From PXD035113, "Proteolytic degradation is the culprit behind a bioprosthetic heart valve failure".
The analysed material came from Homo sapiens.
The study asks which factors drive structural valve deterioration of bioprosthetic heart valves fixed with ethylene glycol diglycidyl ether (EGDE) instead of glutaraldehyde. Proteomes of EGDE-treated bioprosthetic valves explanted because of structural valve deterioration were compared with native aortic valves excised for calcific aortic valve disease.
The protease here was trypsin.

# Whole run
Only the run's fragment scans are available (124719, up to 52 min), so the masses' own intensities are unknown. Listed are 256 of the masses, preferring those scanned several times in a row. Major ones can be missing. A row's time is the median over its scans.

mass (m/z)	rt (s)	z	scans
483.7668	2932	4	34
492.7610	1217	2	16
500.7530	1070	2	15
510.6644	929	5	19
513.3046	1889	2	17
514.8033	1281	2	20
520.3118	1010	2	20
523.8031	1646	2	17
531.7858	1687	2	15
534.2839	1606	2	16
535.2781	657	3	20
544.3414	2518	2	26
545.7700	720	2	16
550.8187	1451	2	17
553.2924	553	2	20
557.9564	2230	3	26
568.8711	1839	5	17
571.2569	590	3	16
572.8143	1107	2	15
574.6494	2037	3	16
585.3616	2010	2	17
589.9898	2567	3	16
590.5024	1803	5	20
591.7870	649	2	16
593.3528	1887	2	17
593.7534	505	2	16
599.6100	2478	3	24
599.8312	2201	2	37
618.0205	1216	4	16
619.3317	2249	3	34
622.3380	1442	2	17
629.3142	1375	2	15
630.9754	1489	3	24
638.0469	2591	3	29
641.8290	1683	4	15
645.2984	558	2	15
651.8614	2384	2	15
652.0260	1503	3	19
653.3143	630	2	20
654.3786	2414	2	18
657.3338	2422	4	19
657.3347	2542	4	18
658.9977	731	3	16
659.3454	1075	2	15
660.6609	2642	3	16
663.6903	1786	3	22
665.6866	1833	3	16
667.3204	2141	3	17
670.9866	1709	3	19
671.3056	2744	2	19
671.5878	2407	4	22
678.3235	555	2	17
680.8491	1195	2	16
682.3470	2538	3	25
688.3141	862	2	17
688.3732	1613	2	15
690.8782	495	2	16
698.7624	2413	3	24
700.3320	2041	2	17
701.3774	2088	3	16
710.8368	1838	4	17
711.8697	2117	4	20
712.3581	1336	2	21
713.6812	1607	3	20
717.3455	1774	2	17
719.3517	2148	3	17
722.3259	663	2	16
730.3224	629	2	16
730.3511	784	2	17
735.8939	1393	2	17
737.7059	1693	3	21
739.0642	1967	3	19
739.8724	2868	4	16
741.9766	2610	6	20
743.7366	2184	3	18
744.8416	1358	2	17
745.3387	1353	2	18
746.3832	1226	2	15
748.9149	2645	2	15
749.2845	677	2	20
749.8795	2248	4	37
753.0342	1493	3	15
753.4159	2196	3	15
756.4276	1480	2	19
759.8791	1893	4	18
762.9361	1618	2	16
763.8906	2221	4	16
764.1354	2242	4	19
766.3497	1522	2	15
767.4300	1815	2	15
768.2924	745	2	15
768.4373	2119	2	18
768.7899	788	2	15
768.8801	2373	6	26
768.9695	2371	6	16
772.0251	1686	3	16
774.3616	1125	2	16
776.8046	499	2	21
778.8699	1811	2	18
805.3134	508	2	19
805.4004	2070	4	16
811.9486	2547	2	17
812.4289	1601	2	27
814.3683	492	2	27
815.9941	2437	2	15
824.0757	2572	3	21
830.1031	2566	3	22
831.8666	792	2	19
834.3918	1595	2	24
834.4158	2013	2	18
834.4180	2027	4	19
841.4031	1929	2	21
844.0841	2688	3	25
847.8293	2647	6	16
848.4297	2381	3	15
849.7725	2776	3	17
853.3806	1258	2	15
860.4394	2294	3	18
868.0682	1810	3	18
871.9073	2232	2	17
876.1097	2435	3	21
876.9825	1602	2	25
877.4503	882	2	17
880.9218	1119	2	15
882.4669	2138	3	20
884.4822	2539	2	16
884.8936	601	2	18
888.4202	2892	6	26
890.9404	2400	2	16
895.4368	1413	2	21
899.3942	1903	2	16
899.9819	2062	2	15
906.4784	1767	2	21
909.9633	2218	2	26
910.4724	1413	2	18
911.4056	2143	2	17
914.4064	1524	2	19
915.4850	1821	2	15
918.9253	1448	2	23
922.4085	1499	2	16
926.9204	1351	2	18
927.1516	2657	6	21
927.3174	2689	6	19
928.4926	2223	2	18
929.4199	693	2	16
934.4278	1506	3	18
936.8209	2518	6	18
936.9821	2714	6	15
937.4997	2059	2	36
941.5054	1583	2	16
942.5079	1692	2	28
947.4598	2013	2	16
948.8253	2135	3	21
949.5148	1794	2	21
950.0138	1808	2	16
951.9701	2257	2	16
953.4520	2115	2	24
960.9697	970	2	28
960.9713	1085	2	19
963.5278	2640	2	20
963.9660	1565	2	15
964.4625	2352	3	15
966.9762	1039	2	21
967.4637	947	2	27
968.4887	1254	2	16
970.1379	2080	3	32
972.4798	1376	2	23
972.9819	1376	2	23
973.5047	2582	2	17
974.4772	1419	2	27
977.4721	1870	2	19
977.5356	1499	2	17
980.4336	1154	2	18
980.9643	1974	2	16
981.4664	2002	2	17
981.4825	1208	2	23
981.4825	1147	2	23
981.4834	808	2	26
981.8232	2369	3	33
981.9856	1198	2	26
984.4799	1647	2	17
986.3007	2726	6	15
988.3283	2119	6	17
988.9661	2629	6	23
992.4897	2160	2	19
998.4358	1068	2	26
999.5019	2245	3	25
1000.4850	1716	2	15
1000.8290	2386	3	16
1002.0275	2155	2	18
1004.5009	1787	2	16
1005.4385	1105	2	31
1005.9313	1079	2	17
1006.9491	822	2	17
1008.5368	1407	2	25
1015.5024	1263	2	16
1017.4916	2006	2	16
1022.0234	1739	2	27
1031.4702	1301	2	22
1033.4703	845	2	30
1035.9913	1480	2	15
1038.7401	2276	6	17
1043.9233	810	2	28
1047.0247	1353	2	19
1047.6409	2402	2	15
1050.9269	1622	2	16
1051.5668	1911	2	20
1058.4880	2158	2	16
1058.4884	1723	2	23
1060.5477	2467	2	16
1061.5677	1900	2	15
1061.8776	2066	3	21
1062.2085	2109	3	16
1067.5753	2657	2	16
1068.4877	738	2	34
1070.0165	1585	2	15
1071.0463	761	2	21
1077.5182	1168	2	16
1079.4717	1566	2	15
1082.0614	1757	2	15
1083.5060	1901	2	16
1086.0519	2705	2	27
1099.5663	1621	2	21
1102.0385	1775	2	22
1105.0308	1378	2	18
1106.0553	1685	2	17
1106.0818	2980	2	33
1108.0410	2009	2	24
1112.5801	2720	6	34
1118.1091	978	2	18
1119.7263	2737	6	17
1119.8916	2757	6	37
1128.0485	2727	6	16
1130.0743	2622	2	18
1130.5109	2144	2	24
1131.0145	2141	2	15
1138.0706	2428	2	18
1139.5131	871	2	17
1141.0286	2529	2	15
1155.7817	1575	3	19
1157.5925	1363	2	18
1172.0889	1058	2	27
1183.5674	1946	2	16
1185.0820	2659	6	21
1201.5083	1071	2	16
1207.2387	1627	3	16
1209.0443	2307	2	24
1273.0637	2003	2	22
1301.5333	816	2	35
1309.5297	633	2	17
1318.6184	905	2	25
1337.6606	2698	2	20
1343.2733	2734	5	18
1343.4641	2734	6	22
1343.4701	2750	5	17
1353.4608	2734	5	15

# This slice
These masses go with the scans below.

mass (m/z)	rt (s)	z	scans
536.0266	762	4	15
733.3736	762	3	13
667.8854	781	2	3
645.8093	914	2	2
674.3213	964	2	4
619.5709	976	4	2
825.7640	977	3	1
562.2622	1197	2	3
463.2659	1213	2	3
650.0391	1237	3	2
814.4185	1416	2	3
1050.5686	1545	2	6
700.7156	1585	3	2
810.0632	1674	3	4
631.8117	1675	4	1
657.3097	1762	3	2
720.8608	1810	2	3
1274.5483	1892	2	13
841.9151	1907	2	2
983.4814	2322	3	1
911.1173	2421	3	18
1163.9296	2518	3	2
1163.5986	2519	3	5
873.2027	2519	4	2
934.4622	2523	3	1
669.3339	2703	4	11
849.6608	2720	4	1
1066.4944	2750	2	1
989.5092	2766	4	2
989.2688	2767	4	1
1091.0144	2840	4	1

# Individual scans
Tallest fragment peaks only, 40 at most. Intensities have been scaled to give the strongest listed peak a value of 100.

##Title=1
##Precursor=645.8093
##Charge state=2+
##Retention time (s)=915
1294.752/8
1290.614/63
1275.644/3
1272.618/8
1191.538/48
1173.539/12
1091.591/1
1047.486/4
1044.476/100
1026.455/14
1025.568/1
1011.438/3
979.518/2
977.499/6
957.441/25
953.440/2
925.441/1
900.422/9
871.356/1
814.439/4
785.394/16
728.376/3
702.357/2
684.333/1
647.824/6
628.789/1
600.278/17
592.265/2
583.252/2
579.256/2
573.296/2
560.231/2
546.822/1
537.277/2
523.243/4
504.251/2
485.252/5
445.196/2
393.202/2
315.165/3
Assignments:
485.252 → y3
600.278 → y4
728.376 → y5
785.394 → y6
393.202 → y6++
900.422 → y7
957.441 → y8
1044.476 → y9
1191.538 → y10
953.440 → b9
583.252 → y4-NH3
1026.455 → y9-H2O
1173.539 → y10-H2O
925.441 → a9
1290.614 → precursor
What it could be:
1) VFSGDGKDFYR (confidence 0.99)

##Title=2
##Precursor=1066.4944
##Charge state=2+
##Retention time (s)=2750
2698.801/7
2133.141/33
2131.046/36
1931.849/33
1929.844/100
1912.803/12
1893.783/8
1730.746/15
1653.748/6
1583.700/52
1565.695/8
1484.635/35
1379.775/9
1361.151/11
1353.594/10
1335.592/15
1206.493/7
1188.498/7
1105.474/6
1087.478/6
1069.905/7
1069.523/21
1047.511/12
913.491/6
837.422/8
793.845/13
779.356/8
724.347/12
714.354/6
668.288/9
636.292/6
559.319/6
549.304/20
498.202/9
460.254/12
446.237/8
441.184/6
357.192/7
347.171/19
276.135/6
Assignments:
549.304 → y5
441.184 → b4
498.202 → b5
1105.474 → b11
1206.493 → b12
1353.594 → b13
1484.635 → b14
1583.700 → b15
1730.746 → b16
1929.844 → b18
1087.478 → b11-H2O
1188.498 → b12-H2O
1335.592 → b13-H2O
1565.695 → b15-H2O
1912.803 → b18-NH3
276.135 → int. FQ
What it could be:
1) YYGGGYGSTQATFMVFQALA (confidence 0.90)

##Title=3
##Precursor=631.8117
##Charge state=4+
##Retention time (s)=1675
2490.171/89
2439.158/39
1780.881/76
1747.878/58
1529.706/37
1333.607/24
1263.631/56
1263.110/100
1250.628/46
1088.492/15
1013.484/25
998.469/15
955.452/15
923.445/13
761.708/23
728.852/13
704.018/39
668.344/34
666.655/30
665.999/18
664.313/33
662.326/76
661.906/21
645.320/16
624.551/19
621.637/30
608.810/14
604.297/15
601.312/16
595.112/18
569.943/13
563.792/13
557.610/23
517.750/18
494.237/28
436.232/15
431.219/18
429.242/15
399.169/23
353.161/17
Assignments:
436.232 → y3
662.326 → y5
1013.484 → y8
563.792 → y9++
1529.706 → y12
998.469 → y16++
1747.878 → b16
621.637 → b17+++
923.445 → b17-NH3++
What it could be:
1) GAFAS[Dehydrated]LSELHC[Carbamidomethyl]DKLHVDPENFR (confidence 0.35)
2) something unlisted (confidence 0.65)

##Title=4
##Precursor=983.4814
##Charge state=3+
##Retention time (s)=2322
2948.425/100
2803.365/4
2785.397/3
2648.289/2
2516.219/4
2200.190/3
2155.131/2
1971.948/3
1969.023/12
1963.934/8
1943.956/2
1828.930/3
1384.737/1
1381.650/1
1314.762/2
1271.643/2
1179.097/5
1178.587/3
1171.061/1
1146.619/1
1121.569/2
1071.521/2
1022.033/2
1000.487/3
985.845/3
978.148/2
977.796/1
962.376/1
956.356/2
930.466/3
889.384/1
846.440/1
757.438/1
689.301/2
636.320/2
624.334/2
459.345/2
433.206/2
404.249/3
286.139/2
Assignments:
404.249 → y4
1000.487 → y9
1071.521 → y10
1271.643 → y12
636.320 → y12++
1384.737 → y13
2155.131 → y19
1121.569 → y20++
1178.587 → y22++
2516.219 → y23
286.139 → b3
433.206 → b4
889.384 → b9-H2O
930.466 → b17-H2O++
977.796 → precursor-NH3+++
2948.425 → precursor
1179.097 → y22++ isotope
What it could be:
1) VDAFC[Carbamidomethyl]GGSIVN[Deamidated]EKWIVTAAHC[Carbamidomethyl]VETGVK (confidence 0.65)
2) something unlisted (confidence 0.35)

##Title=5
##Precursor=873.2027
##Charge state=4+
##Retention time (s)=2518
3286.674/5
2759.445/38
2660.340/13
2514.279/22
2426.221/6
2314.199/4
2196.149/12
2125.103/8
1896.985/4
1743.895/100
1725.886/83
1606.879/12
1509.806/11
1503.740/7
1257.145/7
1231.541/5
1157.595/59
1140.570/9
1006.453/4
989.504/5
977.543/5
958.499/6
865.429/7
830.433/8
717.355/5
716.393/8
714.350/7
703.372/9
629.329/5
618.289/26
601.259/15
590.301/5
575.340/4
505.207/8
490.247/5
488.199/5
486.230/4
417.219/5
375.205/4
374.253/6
Assignments:
374.253 → y3
989.504 → y9
1157.595 → y11
2125.103 → y19
2196.149 → y20
2426.221 → y22
1257.145 → y23++
2660.340 → y24
2759.445 → y25
505.207 → b4
618.289 → b5
830.433 → b7
1140.570 → y11-NH3
601.259 → b5-NH3
714.350 → b6-NH3
375.205 → int. FNL
What it could be:
1) DQFNLIVFSTEATQWRPSLVPASAENVN[Deamidated]KAR (confidence 0.60)
2) DQFNLIVFSTEATQWRPSLVPASAEN[Deamidated]VNKAR (confidence 0.25)
3) something unlisted (confidence 0.15)
Same sequence; the site is what is uncertain.

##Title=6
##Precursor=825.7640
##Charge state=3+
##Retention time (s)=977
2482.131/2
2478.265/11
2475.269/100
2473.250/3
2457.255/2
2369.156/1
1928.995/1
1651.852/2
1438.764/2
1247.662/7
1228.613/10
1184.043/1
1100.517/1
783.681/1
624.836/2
Assignments:
1247.662 → y12
1928.995 → y18
1100.517 → b10
1228.613 → b11
1438.764 → b13
2475.269 → precursor
What it could be:
1) TSETKHDTSLKPISVSYNPATAK (confidence 0.60)
2) something unlisted (confidence 0.40)

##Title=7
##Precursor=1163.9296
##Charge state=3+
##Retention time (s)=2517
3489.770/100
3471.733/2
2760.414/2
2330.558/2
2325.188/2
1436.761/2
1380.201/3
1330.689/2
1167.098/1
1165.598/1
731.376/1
Assignments:
2325.188 → y21
1330.689 → y24++
1380.201 → y25++
1436.761 → y26++
731.376 → b6
1165.598 → b10
1167.098 → b20++
What it could be:
1) DQFNLIVFSTEATQWRPSLVPASAENVN[Deamidated]KAR (confidence 0.25)
2) DQFNLIVFSTEATQWRPSLVPASAEN[Deamidated]VNKAR (confidence 0.25)
3) something unlisted (confidence 0.50)
Same sequence; the site is what is uncertain.

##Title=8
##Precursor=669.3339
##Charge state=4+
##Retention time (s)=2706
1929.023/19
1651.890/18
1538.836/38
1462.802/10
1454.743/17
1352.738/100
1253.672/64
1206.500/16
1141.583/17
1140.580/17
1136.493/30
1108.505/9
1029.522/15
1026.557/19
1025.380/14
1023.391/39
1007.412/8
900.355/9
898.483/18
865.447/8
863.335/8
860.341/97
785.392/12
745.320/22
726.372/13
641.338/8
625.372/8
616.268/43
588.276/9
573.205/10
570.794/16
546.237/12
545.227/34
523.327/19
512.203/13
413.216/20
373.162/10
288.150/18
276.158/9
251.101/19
Assignments:
276.158 → y2
413.216 → y3
625.372 → y5
785.392 → y6
898.483 → y7
1026.557 → y8
1140.580 → y9
570.794 → y9++
1253.672 → y10
1352.738 → y11
1538.836 → y13
1651.890 → y14
288.150 → b2
545.227 → b4
616.268 → b5
745.320 → b6
373.162 → b6++
860.341 → b7
1023.391 → b8
512.203 → b8++
1136.493 → b9
1206.500 → b10-NH3
588.276 → a5
1141.583 → y9 isotope
What it could be:
1) RMPC[Carbamidomethyl]AEDYLSVVLNQLC[Carbamidomethyl]VLHEK (confidence 0.99)

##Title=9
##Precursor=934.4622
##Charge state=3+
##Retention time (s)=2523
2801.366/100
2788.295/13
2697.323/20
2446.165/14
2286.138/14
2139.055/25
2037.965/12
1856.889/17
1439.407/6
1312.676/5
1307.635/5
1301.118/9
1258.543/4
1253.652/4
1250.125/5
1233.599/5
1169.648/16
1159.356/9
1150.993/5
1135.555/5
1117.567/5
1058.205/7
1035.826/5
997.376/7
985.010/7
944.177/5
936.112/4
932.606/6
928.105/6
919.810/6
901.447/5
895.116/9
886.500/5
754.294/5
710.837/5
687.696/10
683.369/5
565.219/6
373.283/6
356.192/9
Assignments:
886.500 → y8
2139.055 → y21
2286.138 → y22
2446.165 → y23
356.192 → b4
1258.543 → b13-H2O
2801.366 → precursor
What it could be:
1) QAGVC[Carbamidomethyl]FGDSGSPLVC[Carbamidomethyl]N[Ammonia-loss]GLIHGIASFVR (confidence 0.35)
2) something unlisted (confidence 0.65)

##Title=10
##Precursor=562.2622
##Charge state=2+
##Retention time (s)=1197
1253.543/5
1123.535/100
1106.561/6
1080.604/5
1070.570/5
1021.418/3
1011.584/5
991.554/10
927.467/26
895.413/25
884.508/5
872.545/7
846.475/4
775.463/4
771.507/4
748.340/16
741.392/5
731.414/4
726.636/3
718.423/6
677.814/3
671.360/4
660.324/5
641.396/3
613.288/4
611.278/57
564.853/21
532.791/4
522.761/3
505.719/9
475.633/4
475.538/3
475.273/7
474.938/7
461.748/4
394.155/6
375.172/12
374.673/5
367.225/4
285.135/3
Assignments:
611.278 → y5
748.340 → y6
374.673 → y6++
895.413 → y7
505.719 → y8++
660.324 → b5
What it could be:
1) LDFHFSSDR (confidence 0.99)

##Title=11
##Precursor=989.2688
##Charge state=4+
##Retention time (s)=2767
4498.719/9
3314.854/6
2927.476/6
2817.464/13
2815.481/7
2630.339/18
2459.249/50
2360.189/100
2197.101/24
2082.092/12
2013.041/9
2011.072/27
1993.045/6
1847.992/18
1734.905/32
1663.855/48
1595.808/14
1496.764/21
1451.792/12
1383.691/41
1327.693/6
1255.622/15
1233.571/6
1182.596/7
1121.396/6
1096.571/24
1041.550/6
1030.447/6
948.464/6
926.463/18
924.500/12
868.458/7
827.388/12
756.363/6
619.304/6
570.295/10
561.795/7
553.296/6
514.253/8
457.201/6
Assignments:
1096.571 → y10
1451.792 → y13
2927.476 → y27
570.295 → b6
756.363 → b8
827.388 → b9
926.463 → b10
1255.622 → b13
1383.691 → b15
1496.764 → b16
1595.808 → b17
1993.045 → y18-NH3
What it could be:
1) AIAANEADAVTLDAGLVYDAYLAPNNLKPVVAEFYGSK (confidence 0.90)

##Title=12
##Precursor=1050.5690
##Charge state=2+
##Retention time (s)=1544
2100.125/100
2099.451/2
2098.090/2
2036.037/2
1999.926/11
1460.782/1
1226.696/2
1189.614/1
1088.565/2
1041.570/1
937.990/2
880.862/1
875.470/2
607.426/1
Assignments:
1088.565 → y10
1189.614 → y11
1460.782 → y14
1041.570 → precursor-H2O++
2100.125 → precursor
What it could be:
1) LIQDAVTGLTVN[Deamidated]GQITGDKR (confidence 0.35)
2) LIQDAVTGLTVNGQ[Deamidated]ITGDKR (confidence 0.20)
3) something unlisted (confidence 0.45)
Same sequence; the site is what is uncertain.

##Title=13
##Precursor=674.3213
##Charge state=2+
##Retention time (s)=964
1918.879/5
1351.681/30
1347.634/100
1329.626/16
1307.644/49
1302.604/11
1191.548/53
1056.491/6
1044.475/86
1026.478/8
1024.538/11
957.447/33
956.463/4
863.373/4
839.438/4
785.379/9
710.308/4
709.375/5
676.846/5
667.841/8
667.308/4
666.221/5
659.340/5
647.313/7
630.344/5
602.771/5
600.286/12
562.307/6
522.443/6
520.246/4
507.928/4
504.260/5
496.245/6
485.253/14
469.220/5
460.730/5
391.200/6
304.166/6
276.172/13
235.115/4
Relative to scan 1, this peptide measures about 57.02 Da heavier. Recurring here: that scan's y3, y4, y8, y9 and y10.
Assignments:
485.253 → y3
600.286 → y4
957.447 → y8
1044.475 → y9
1191.548 → y10
304.166 → b2
391.200 → b3
1026.478 → y9-H2O
276.172 → a2
1347.634 → precursor
What it could be:
1) [Carbamidomethyl]-VFSGDGKDFYR (confidence 0.85)
2) something unlisted (confidence 0.15)

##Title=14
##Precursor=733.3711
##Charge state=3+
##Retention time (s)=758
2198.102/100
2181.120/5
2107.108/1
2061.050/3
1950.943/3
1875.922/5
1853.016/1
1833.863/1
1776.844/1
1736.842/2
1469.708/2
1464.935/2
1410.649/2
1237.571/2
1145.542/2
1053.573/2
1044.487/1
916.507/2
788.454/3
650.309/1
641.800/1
Assignments:
788.454 → y8
916.507 → y9
1053.573 → y10
1776.844 → y16
1875.922 → y17
1044.487 → b8
1145.542 → b9
641.800 → b10++
1410.649 → b11
1950.943 → b17
1736.842 → b15-H2O
1833.863 → b16-H2O
2198.102 → precursor
What it could be:
1) [Carbamidomethyl]-HKVYAC[Carbamidomethyl]EVTHQGLSSPVTK (confidence 0.20)
2) H[Carbamidomethyl]KVYAC[Carbamidomethyl]EVTHQGLSSPVTK (confidence 0.10)
3) HK[Carbamidomethyl]VYAC[Carbamidomethyl]EVTHQGLSSPVTK (confidence 0.10)
4) something unlisted (confidence 0.60)
Same sequence; the site is what is uncertain.

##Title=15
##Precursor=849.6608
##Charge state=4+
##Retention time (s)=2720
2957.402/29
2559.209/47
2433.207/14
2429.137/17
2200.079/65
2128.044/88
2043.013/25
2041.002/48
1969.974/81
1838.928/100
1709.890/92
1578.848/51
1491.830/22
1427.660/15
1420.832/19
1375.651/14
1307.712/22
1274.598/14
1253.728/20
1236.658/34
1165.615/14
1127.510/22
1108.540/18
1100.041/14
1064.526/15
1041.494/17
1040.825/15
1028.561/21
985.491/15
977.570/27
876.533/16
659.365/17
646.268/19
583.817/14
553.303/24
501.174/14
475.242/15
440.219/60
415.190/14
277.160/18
Assignments:
475.242 → y3
659.365 → y5
1028.561 → y9
1165.615 → y10
1236.658 → y11
1307.712 → y12
1491.830 → y14
1578.848 → y15
1709.890 → y16
1838.928 → y17
1969.974 → y18
985.491 → y18++
2041.002 → y19
2128.044 → y20
1064.526 → y20++
1100.041 → y21++
2559.209 → y24
277.160 → b2
440.219 → b3
553.303 → b4
What it could be:
1) LYYLNGIEC[Carbamidomethyl]AASAMEMSAIAAHNAALLAYHR (confidence 0.99)

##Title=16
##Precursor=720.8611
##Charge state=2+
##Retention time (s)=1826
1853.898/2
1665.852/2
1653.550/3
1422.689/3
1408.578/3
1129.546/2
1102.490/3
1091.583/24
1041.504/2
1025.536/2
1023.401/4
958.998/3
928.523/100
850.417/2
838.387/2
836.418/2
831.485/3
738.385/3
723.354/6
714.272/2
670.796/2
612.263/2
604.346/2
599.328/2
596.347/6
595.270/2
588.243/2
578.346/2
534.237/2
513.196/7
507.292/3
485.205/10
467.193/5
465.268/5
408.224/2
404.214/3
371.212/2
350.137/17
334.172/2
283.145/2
Assignments:
604.346 → y5
831.485 → y8
928.523 → y9
1091.583 → y10
350.137 → b3
513.196 → b4
485.205 → a4
What it could be:
1) SDFYPGAVTVAWK (confidence 0.80)
2) something unlisted (confidence 0.20)

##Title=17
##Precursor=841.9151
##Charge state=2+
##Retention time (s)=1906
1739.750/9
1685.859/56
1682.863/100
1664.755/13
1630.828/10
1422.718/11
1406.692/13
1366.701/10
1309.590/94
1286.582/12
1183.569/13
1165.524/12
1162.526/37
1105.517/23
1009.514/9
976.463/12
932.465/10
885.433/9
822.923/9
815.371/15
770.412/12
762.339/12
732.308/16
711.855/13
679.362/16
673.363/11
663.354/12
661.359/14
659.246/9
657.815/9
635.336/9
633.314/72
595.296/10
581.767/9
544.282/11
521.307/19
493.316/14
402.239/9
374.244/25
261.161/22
Assignments:
633.314 → y5
976.463 → y8
1105.517 → y9
1162.526 → y10
581.767 → y10++
1309.590 → y11
711.855 → y12++
261.161 → b2
374.244 → b3
521.307 → b4
493.316 → a4
What it could be:
1) FLLFGETNQGC[Carbamidomethyl]QIR (confidence 0.90)

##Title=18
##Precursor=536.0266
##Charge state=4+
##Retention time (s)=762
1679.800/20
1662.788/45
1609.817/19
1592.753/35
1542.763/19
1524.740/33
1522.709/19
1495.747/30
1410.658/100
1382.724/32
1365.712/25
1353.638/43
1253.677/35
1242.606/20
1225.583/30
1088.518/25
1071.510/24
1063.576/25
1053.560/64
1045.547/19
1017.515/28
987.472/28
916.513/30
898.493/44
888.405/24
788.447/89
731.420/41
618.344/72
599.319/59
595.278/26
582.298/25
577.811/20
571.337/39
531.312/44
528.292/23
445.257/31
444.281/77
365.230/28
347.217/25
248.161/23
Assignments:
248.161 → y2
444.281 → y4
531.312 → y5
618.344 → y6
731.420 → y7
788.447 → y8
916.513 → y9
1053.560 → y10
577.811 → y11++
1253.677 → y12
1382.724 → y13
1542.763 → y14
365.230 → b3
528.292 → b4
599.319 → b5
888.405 → b7
987.472 → b8
1088.518 → b9
1225.583 → b10
1353.638 → b11
1410.658 → b12
898.493 → y9-H2O
1365.712 → y13-NH3
1524.740 → y14-H2O
347.217 → b3-H2O
582.298 → b5-NH3
1071.510 → b9-NH3
1592.753 → b14-H2O
1679.800 → b15-H2O
571.337 → a5
What it could be:
1) HKVYAC[Carbamidomethyl]EVTHQGLSSPVTK (confidence 0.99)

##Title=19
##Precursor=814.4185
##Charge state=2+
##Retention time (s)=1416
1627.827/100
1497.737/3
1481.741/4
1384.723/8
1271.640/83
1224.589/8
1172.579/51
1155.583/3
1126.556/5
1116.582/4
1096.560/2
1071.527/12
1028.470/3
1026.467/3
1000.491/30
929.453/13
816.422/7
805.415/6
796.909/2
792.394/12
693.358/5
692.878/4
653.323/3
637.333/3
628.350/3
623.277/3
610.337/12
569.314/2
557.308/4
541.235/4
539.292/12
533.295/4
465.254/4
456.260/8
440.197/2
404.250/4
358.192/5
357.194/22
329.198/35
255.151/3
Assignments:
404.250 → y4
533.295 → y5
792.394 → y7
929.453 → y8
1000.491 → y9
1071.527 → y10
1172.579 → y11
1271.640 → y12
1384.723 → y13
692.878 → y13++
357.194 → b2
456.260 → b3
557.308 → b4
628.350 → b5
1224.589 → b10
1481.741 → b13
539.292 → b4-H2O
610.337 → b5-H2O
329.198 → a2
805.415 → precursor-H2O++
1627.827 → precursor
What it could be:
1) [Carbamidomethyl]-WIVTAAHC[Carbamidomethyl]VETGVK (confidence 0.80)
2) something unlisted (confidence 0.20)

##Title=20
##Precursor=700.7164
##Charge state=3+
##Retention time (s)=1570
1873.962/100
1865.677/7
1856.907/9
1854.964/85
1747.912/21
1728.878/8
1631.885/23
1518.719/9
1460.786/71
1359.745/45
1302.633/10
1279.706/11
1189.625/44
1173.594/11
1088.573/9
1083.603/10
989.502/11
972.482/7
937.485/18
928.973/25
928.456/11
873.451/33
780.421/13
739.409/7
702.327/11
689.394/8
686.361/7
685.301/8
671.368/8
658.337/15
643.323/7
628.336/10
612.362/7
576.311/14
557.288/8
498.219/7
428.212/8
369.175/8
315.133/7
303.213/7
Assignments:
303.213 → y2
576.311 → y5
689.394 → y6
989.502 → y9
1088.573 → y10
1189.625 → y11
1359.745 → y13
1460.786 → y14
780.421 → y15++
873.451 → y17++
1873.962 → y18
937.485 → y18++
972.482 → y9-NH3
671.368 → y13-H2O++
1728.878 → y17-NH3
1856.907 → y18-NH3
928.973 → y18-NH3++
315.133 → int. QDA
428.212 → int. IQDA
What it could be:
1) LIQDAVTGLTVN[Deamidated]GQITGDKR (confidence 0.85)
2) LIQDAVTGLTVNGQ[Deamidated]ITGDKR (confidence 0.15)
Same sequence; the site is what is uncertain.

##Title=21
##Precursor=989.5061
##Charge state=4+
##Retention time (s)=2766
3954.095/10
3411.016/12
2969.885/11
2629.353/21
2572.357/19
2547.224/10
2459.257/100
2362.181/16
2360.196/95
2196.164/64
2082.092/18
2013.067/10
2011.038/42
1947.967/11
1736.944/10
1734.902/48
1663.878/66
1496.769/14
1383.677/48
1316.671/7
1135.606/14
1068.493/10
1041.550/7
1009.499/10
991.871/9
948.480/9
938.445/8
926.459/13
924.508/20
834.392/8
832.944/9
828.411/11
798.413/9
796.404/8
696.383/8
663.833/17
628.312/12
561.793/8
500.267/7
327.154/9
Assignments:
500.267 → y9++
1663.878 → y15
1734.902 → y16
924.508 → y17++
2011.038 → y18
2082.092 → y19
1041.550 → y19++
2360.196 → y21
2459.257 → y22
2572.357 → y23
2629.353 → y24
926.459 → b10
1383.677 → b15
1496.769 → b16
1009.499 → b11-H2O
What it could be:
1) AIAANEADAVTLDAGLVYDAYLAPNN[Deamidated]LKPVVAEFYGSK (confidence 0.35)
2) AIAANEADAVTLDAGLVYDAYLAPN[Deamidated]NLKPVVAEFYGSK (confidence 0.30)
3) something unlisted (confidence 0.35)
Same sequence; the site is what is uncertain.

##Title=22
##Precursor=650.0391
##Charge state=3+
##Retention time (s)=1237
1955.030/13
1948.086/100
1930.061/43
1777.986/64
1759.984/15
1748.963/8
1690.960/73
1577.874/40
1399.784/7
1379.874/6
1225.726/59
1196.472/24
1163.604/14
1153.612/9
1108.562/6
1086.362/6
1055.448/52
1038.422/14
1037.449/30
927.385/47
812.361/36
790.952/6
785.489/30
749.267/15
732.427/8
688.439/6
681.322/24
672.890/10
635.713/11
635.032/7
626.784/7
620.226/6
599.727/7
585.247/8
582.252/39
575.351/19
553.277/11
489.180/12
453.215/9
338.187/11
Assignments:
575.351 → y5
688.439 → y6
785.489 → y7
1225.726 → y11
732.427 → y13++
1577.874 → y14
1690.960 → y15
1777.986 → y16
672.890 → y12-H2O++
1759.984 → y16-H2O
1948.086 → precursor
What it could be:
1) [Carbamidomethyl]-LSINTHPSQKPLSITVR (confidence 0.80)
2) LSINTH[Carbamidomethyl]PSQKPLSITVR (confidence 0.05)
3) something unlisted (confidence 0.15)
Same sequence; the site is what is uncertain.

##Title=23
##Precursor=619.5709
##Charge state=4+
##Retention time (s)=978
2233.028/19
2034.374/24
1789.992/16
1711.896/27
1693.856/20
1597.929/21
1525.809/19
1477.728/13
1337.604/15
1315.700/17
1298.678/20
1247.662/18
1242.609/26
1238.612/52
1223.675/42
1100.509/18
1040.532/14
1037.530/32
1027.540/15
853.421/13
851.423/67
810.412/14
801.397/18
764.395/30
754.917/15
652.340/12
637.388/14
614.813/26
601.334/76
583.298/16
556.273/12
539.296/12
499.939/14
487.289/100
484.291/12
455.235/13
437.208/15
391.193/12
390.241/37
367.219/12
Assignments:
390.241 → y4
487.289 → y5
601.334 → y6
764.395 → y7
851.423 → y8
1037.530 → y10
1247.662 → y12
1100.509 → b10
614.813 → b11++
1525.809 → b14
1711.896 → b16
1693.856 → b16-H2O
437.208 → int. SVSY
What it could be:
1) TSETKHDTSLKPISVSYNPATAK (confidence 0.90)

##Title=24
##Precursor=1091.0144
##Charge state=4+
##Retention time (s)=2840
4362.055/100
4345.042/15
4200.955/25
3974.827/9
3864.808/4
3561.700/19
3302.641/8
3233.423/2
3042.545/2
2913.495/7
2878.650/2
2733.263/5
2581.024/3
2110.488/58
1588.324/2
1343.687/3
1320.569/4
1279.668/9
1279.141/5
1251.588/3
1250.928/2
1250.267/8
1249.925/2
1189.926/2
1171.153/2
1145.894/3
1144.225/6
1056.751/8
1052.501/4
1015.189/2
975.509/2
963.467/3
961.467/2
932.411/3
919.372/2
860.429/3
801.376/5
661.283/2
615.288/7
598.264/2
Assignments: none
What it could be: unassigned

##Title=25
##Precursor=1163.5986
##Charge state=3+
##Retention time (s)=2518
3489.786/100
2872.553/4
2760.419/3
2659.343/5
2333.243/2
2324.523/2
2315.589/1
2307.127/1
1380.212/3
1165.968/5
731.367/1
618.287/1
Assignments:
618.287 → b5
731.367 → b6
2659.343 → b24
What it could be:
1) DQFNLIVFSTEATQWRPSLVPASAENVNKAR (confidence 0.60)
2) something unlisted (confidence 0.40)

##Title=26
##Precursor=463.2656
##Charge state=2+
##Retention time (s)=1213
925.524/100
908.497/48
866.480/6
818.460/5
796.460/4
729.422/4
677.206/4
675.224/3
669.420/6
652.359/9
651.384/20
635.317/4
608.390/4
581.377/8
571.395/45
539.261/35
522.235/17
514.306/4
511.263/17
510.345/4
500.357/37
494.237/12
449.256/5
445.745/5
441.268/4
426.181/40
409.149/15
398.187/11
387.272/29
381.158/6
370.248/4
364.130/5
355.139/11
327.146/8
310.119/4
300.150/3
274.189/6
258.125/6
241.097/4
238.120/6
Assignments: none
What it could be: no confident match

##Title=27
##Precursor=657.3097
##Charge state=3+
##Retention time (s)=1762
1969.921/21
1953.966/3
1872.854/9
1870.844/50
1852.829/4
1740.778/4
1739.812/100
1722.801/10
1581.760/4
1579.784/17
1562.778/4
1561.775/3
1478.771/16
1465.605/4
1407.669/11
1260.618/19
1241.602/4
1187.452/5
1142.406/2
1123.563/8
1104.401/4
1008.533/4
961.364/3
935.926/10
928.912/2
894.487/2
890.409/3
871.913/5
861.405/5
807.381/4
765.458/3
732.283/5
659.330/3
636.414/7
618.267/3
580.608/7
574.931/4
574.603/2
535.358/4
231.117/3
Assignments:
535.358 → y4
636.414 → y5
765.458 → y6
894.487 → y7
1008.533 → y8
1123.563 → y9
1260.618 → y10
1407.669 → y11
1579.784 → y13
1739.812 → y14
580.608 → y14+++
1870.844 → y15
935.926 → y15++
231.117 → b2
1561.775 → y13-H2O
1562.778 → y13-NH3
1722.801 → y14-NH3
861.405 → y14-H2O++
1852.829 → y15-H2O
1187.452 → b10-H2O
1969.921 → precursor
What it could be:
1) VMC[Carbamidomethyl]TAFHDNEETFLKK (confidence 0.99)

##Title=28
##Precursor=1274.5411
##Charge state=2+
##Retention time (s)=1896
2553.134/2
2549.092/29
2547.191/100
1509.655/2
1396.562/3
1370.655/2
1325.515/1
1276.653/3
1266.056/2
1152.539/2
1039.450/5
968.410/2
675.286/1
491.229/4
Assignments:
491.229 → y4
968.410 → y8
1039.450 → y9
1152.539 → y10
1370.655 → y12
1325.515 → b10
1396.562 → b11
1509.655 → b12
1266.056 → precursor-NH3++
What it could be:
1) VYDYYETDEFAIAEYNAPC[Carbamidomethyl]SK (confidence 0.90)

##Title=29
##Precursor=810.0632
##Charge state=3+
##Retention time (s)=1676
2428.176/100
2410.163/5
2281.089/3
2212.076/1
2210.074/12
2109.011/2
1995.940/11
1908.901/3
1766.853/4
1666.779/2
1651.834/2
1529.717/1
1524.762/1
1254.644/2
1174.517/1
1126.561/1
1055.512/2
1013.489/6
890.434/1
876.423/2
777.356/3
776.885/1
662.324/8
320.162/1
Assignments:
662.324 → y5
777.356 → y6
876.423 → y7
1013.489 → y8
1126.561 → y9
1254.644 → y10
1529.717 → y12
1666.779 → y13
890.434 → y14++
1908.901 → y15
1995.940 → y16
2109.011 → y17
2210.074 → y18
2281.089 → y19
320.162 → b3
1174.517 → b10
776.885 → b13++
1651.834 → b14
1766.853 → b15
2428.176 → precursor
What it could be:
1) FATLSELHC[Carbamidomethyl]DKLHVDPENFR (confidence 0.99)

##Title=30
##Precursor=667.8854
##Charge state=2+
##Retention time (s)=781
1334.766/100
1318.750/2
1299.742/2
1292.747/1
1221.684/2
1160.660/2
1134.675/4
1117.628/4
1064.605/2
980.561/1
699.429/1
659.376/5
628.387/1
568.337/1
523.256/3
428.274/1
Assignments:
428.274 → y3
628.387 → y5
699.429 → y6
1221.684 → y11
523.256 → b5
1160.660 → b11
980.561 → y9-NH3
1117.628 → y10-NH3
659.376 → precursor-NH3++
1334.766 → precursor
What it could be:
1) LSHNAIASLRPR (confidence 0.90)

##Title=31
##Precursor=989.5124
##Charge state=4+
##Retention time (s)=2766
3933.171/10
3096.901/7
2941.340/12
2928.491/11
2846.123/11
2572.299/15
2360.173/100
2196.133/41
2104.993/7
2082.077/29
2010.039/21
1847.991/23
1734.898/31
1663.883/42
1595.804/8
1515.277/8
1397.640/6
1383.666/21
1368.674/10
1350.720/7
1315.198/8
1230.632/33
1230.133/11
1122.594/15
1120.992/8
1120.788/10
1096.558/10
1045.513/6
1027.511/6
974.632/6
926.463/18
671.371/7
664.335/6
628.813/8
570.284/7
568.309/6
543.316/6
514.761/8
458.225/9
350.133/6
Assignments:
1096.558 → y10
1663.883 → y15
1734.898 → y16
1847.991 → y17
2082.077 → y19
2360.173 → y21
1230.133 → y22++
2572.299 → y23
1315.198 → y24++
1350.720 → y25++
2928.491 → y27
1515.277 → y28++
570.284 → b6
926.463 → b10
1027.511 → b11
1383.666 → b15
1595.804 → b17
1122.594 → b12-H2O
350.133 → int. YDA
568.309 → int. PNN[Deamidated]LK
What it could be:
1) AIAANEADAVTLDAGLVYDAYLAPNN[Deamidated]LKPVVAEFYGSK (confidence 0.45)
2) AIAANEADAVTLDAGLVYDAYLAPN[Deamidated]NLKPVVAEFYGSK (confidence 0.40)
3) something unlisted (confidence 0.15)
Same sequence; the site is what is uncertain.

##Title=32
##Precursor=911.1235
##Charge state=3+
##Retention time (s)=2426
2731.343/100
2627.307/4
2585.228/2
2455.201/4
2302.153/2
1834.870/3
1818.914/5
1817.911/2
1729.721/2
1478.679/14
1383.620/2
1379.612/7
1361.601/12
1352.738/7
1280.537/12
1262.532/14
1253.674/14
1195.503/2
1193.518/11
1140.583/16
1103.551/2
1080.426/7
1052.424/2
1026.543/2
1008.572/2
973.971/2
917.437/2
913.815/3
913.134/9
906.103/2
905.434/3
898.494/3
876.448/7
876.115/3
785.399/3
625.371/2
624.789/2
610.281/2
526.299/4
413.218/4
Assignments:
413.218 → y3
526.299 → y4
625.371 → y5
785.399 → y6
898.494 → y7
1026.543 → y8
1140.583 → y9
1253.674 → y10
1352.738 → y11
1080.426 → b8
1193.518 → b9
1280.537 → b10
1379.612 → b11
1478.679 → b12
917.437 → b15++
973.971 → b16++
2585.228 → b21
1262.532 → b10-H2O
1361.601 → b11-H2O
1052.424 → a8
905.434 → precursor-NH3+++
2731.343 → precursor
What it could be:
1) [Carbamidomethyl]-RMPC[Carbamidomethyl]AEDYLSVVLNQLC[Carbamidomethyl]VLHEK (confidence 0.10)
2) RMPC[Carbamidomethyl]AED[Carbamidomethyl]YLSVVLNQLC[Carbamidomethyl]VLHEK (confidence 0.10)
3) RMPC[Carbamidomethyl]AE[Carbamidomethyl]DYLSVVLNQLC[Carbamidomethyl]VLHEK (confidence 0.10)
4) RM[Carbamidomethyl]PC[Carbamidomethyl]AEDYLSVVLNQLC[Carbamidomethyl]VLHEK (confidence 0.05)
5) something unlisted (confidence 0.65)
Same sequence; the site is what is uncertain.

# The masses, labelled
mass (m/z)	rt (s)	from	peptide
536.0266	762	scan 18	HKVYAC[Carbamidomethyl]EVTHQGLSSPVTK
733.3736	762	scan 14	[Carbamidomethyl]-HKVYAC[Carbamidomethyl]EVTHQGLSSPVTK (only a guess)
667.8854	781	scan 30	LSHNAIASLRPR
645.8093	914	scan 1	VFSGDGKDFYR
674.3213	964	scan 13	[Carbamidomethyl]-VFSGDGKDFYR
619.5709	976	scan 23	TSETKHDTSLKPISVSYNPATAK
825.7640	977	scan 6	TSETKHDTSLKPISVSYNPATAK (uncertain)
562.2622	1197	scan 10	LDFHFSSDR
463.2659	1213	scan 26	unknown
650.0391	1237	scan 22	[Carbamidomethyl]-LSINTHPSQKPLSITVR (site uncertain)
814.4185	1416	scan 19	[Carbamidomethyl]-WIVTAAHC[Carbamidomethyl]VETGVK (uncertain)
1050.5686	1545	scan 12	LIQDAVTGLTVN[Deamidated]GQITGDKR (only a guess)
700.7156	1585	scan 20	LIQDAVTGLTVN[Deamidated]GQITGDKR (site uncertain)
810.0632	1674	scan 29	FATLSELHC[Carbamidomethyl]DKLHVDPENFR
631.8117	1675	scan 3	GAFAS[Dehydrated]LSELHC[Carbamidomethyl]DKLHVDPENFR (only a guess)
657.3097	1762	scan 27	VMC[Carbamidomethyl]TAFHDNEETFLKK
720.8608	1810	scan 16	SDFYPGAVTVAWK (uncertain)
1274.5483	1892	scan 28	VYDYYETDEFAIAEYNAPC[Carbamidomethyl]SK
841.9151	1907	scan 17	FLLFGETNQGC[Carbamidomethyl]QIR
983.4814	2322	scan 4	VDAFC[Carbamidomethyl]GGSIVN[Deamidated]EKWIVTAAHC[Carbamidomethyl]VETGVK (uncertain)
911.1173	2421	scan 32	[Carbamidomethyl]-RMPC[Carbamidomethyl]AEDYLSVVLNQLC[Carbamidomethyl]VLHEK (only a guess)
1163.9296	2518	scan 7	DQFNLIVFSTEATQWRPSLVPASAENVN[Deamidated]KAR (only a guess)
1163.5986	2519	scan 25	DQFNLIVFSTEATQWRPSLVPASAENVNKAR (uncertain)
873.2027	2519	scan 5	DQFNLIVFSTEATQWRPSLVPASAENVN[Deamidated]KAR (site uncertain)
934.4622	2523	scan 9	QAGVC[Carbamidomethyl]FGDSGSPLVC[Carbamidomethyl]N[Ammonia-loss]GLIHGIASFVR (only a guess)
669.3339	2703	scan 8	RMPC[Carbamidomethyl]AEDYLSVVLNQLC[Carbamidomethyl]VLHEK
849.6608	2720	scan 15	LYYLNGIEC[Carbamidomethyl]AASAMEMSAIAAHNAALLAYHR
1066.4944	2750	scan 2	YYGGGYGSTQATFMVFQALA
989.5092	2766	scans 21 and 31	AIAANEADAVTLDAGLVYDAYLAPNN[Deamidated]LKPVVAEFYGSK (site uncertain)
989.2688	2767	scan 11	AIAANEADAVTLDAGLVYDAYLAPNNLKPVVAEFYGSK
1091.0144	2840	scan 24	unknown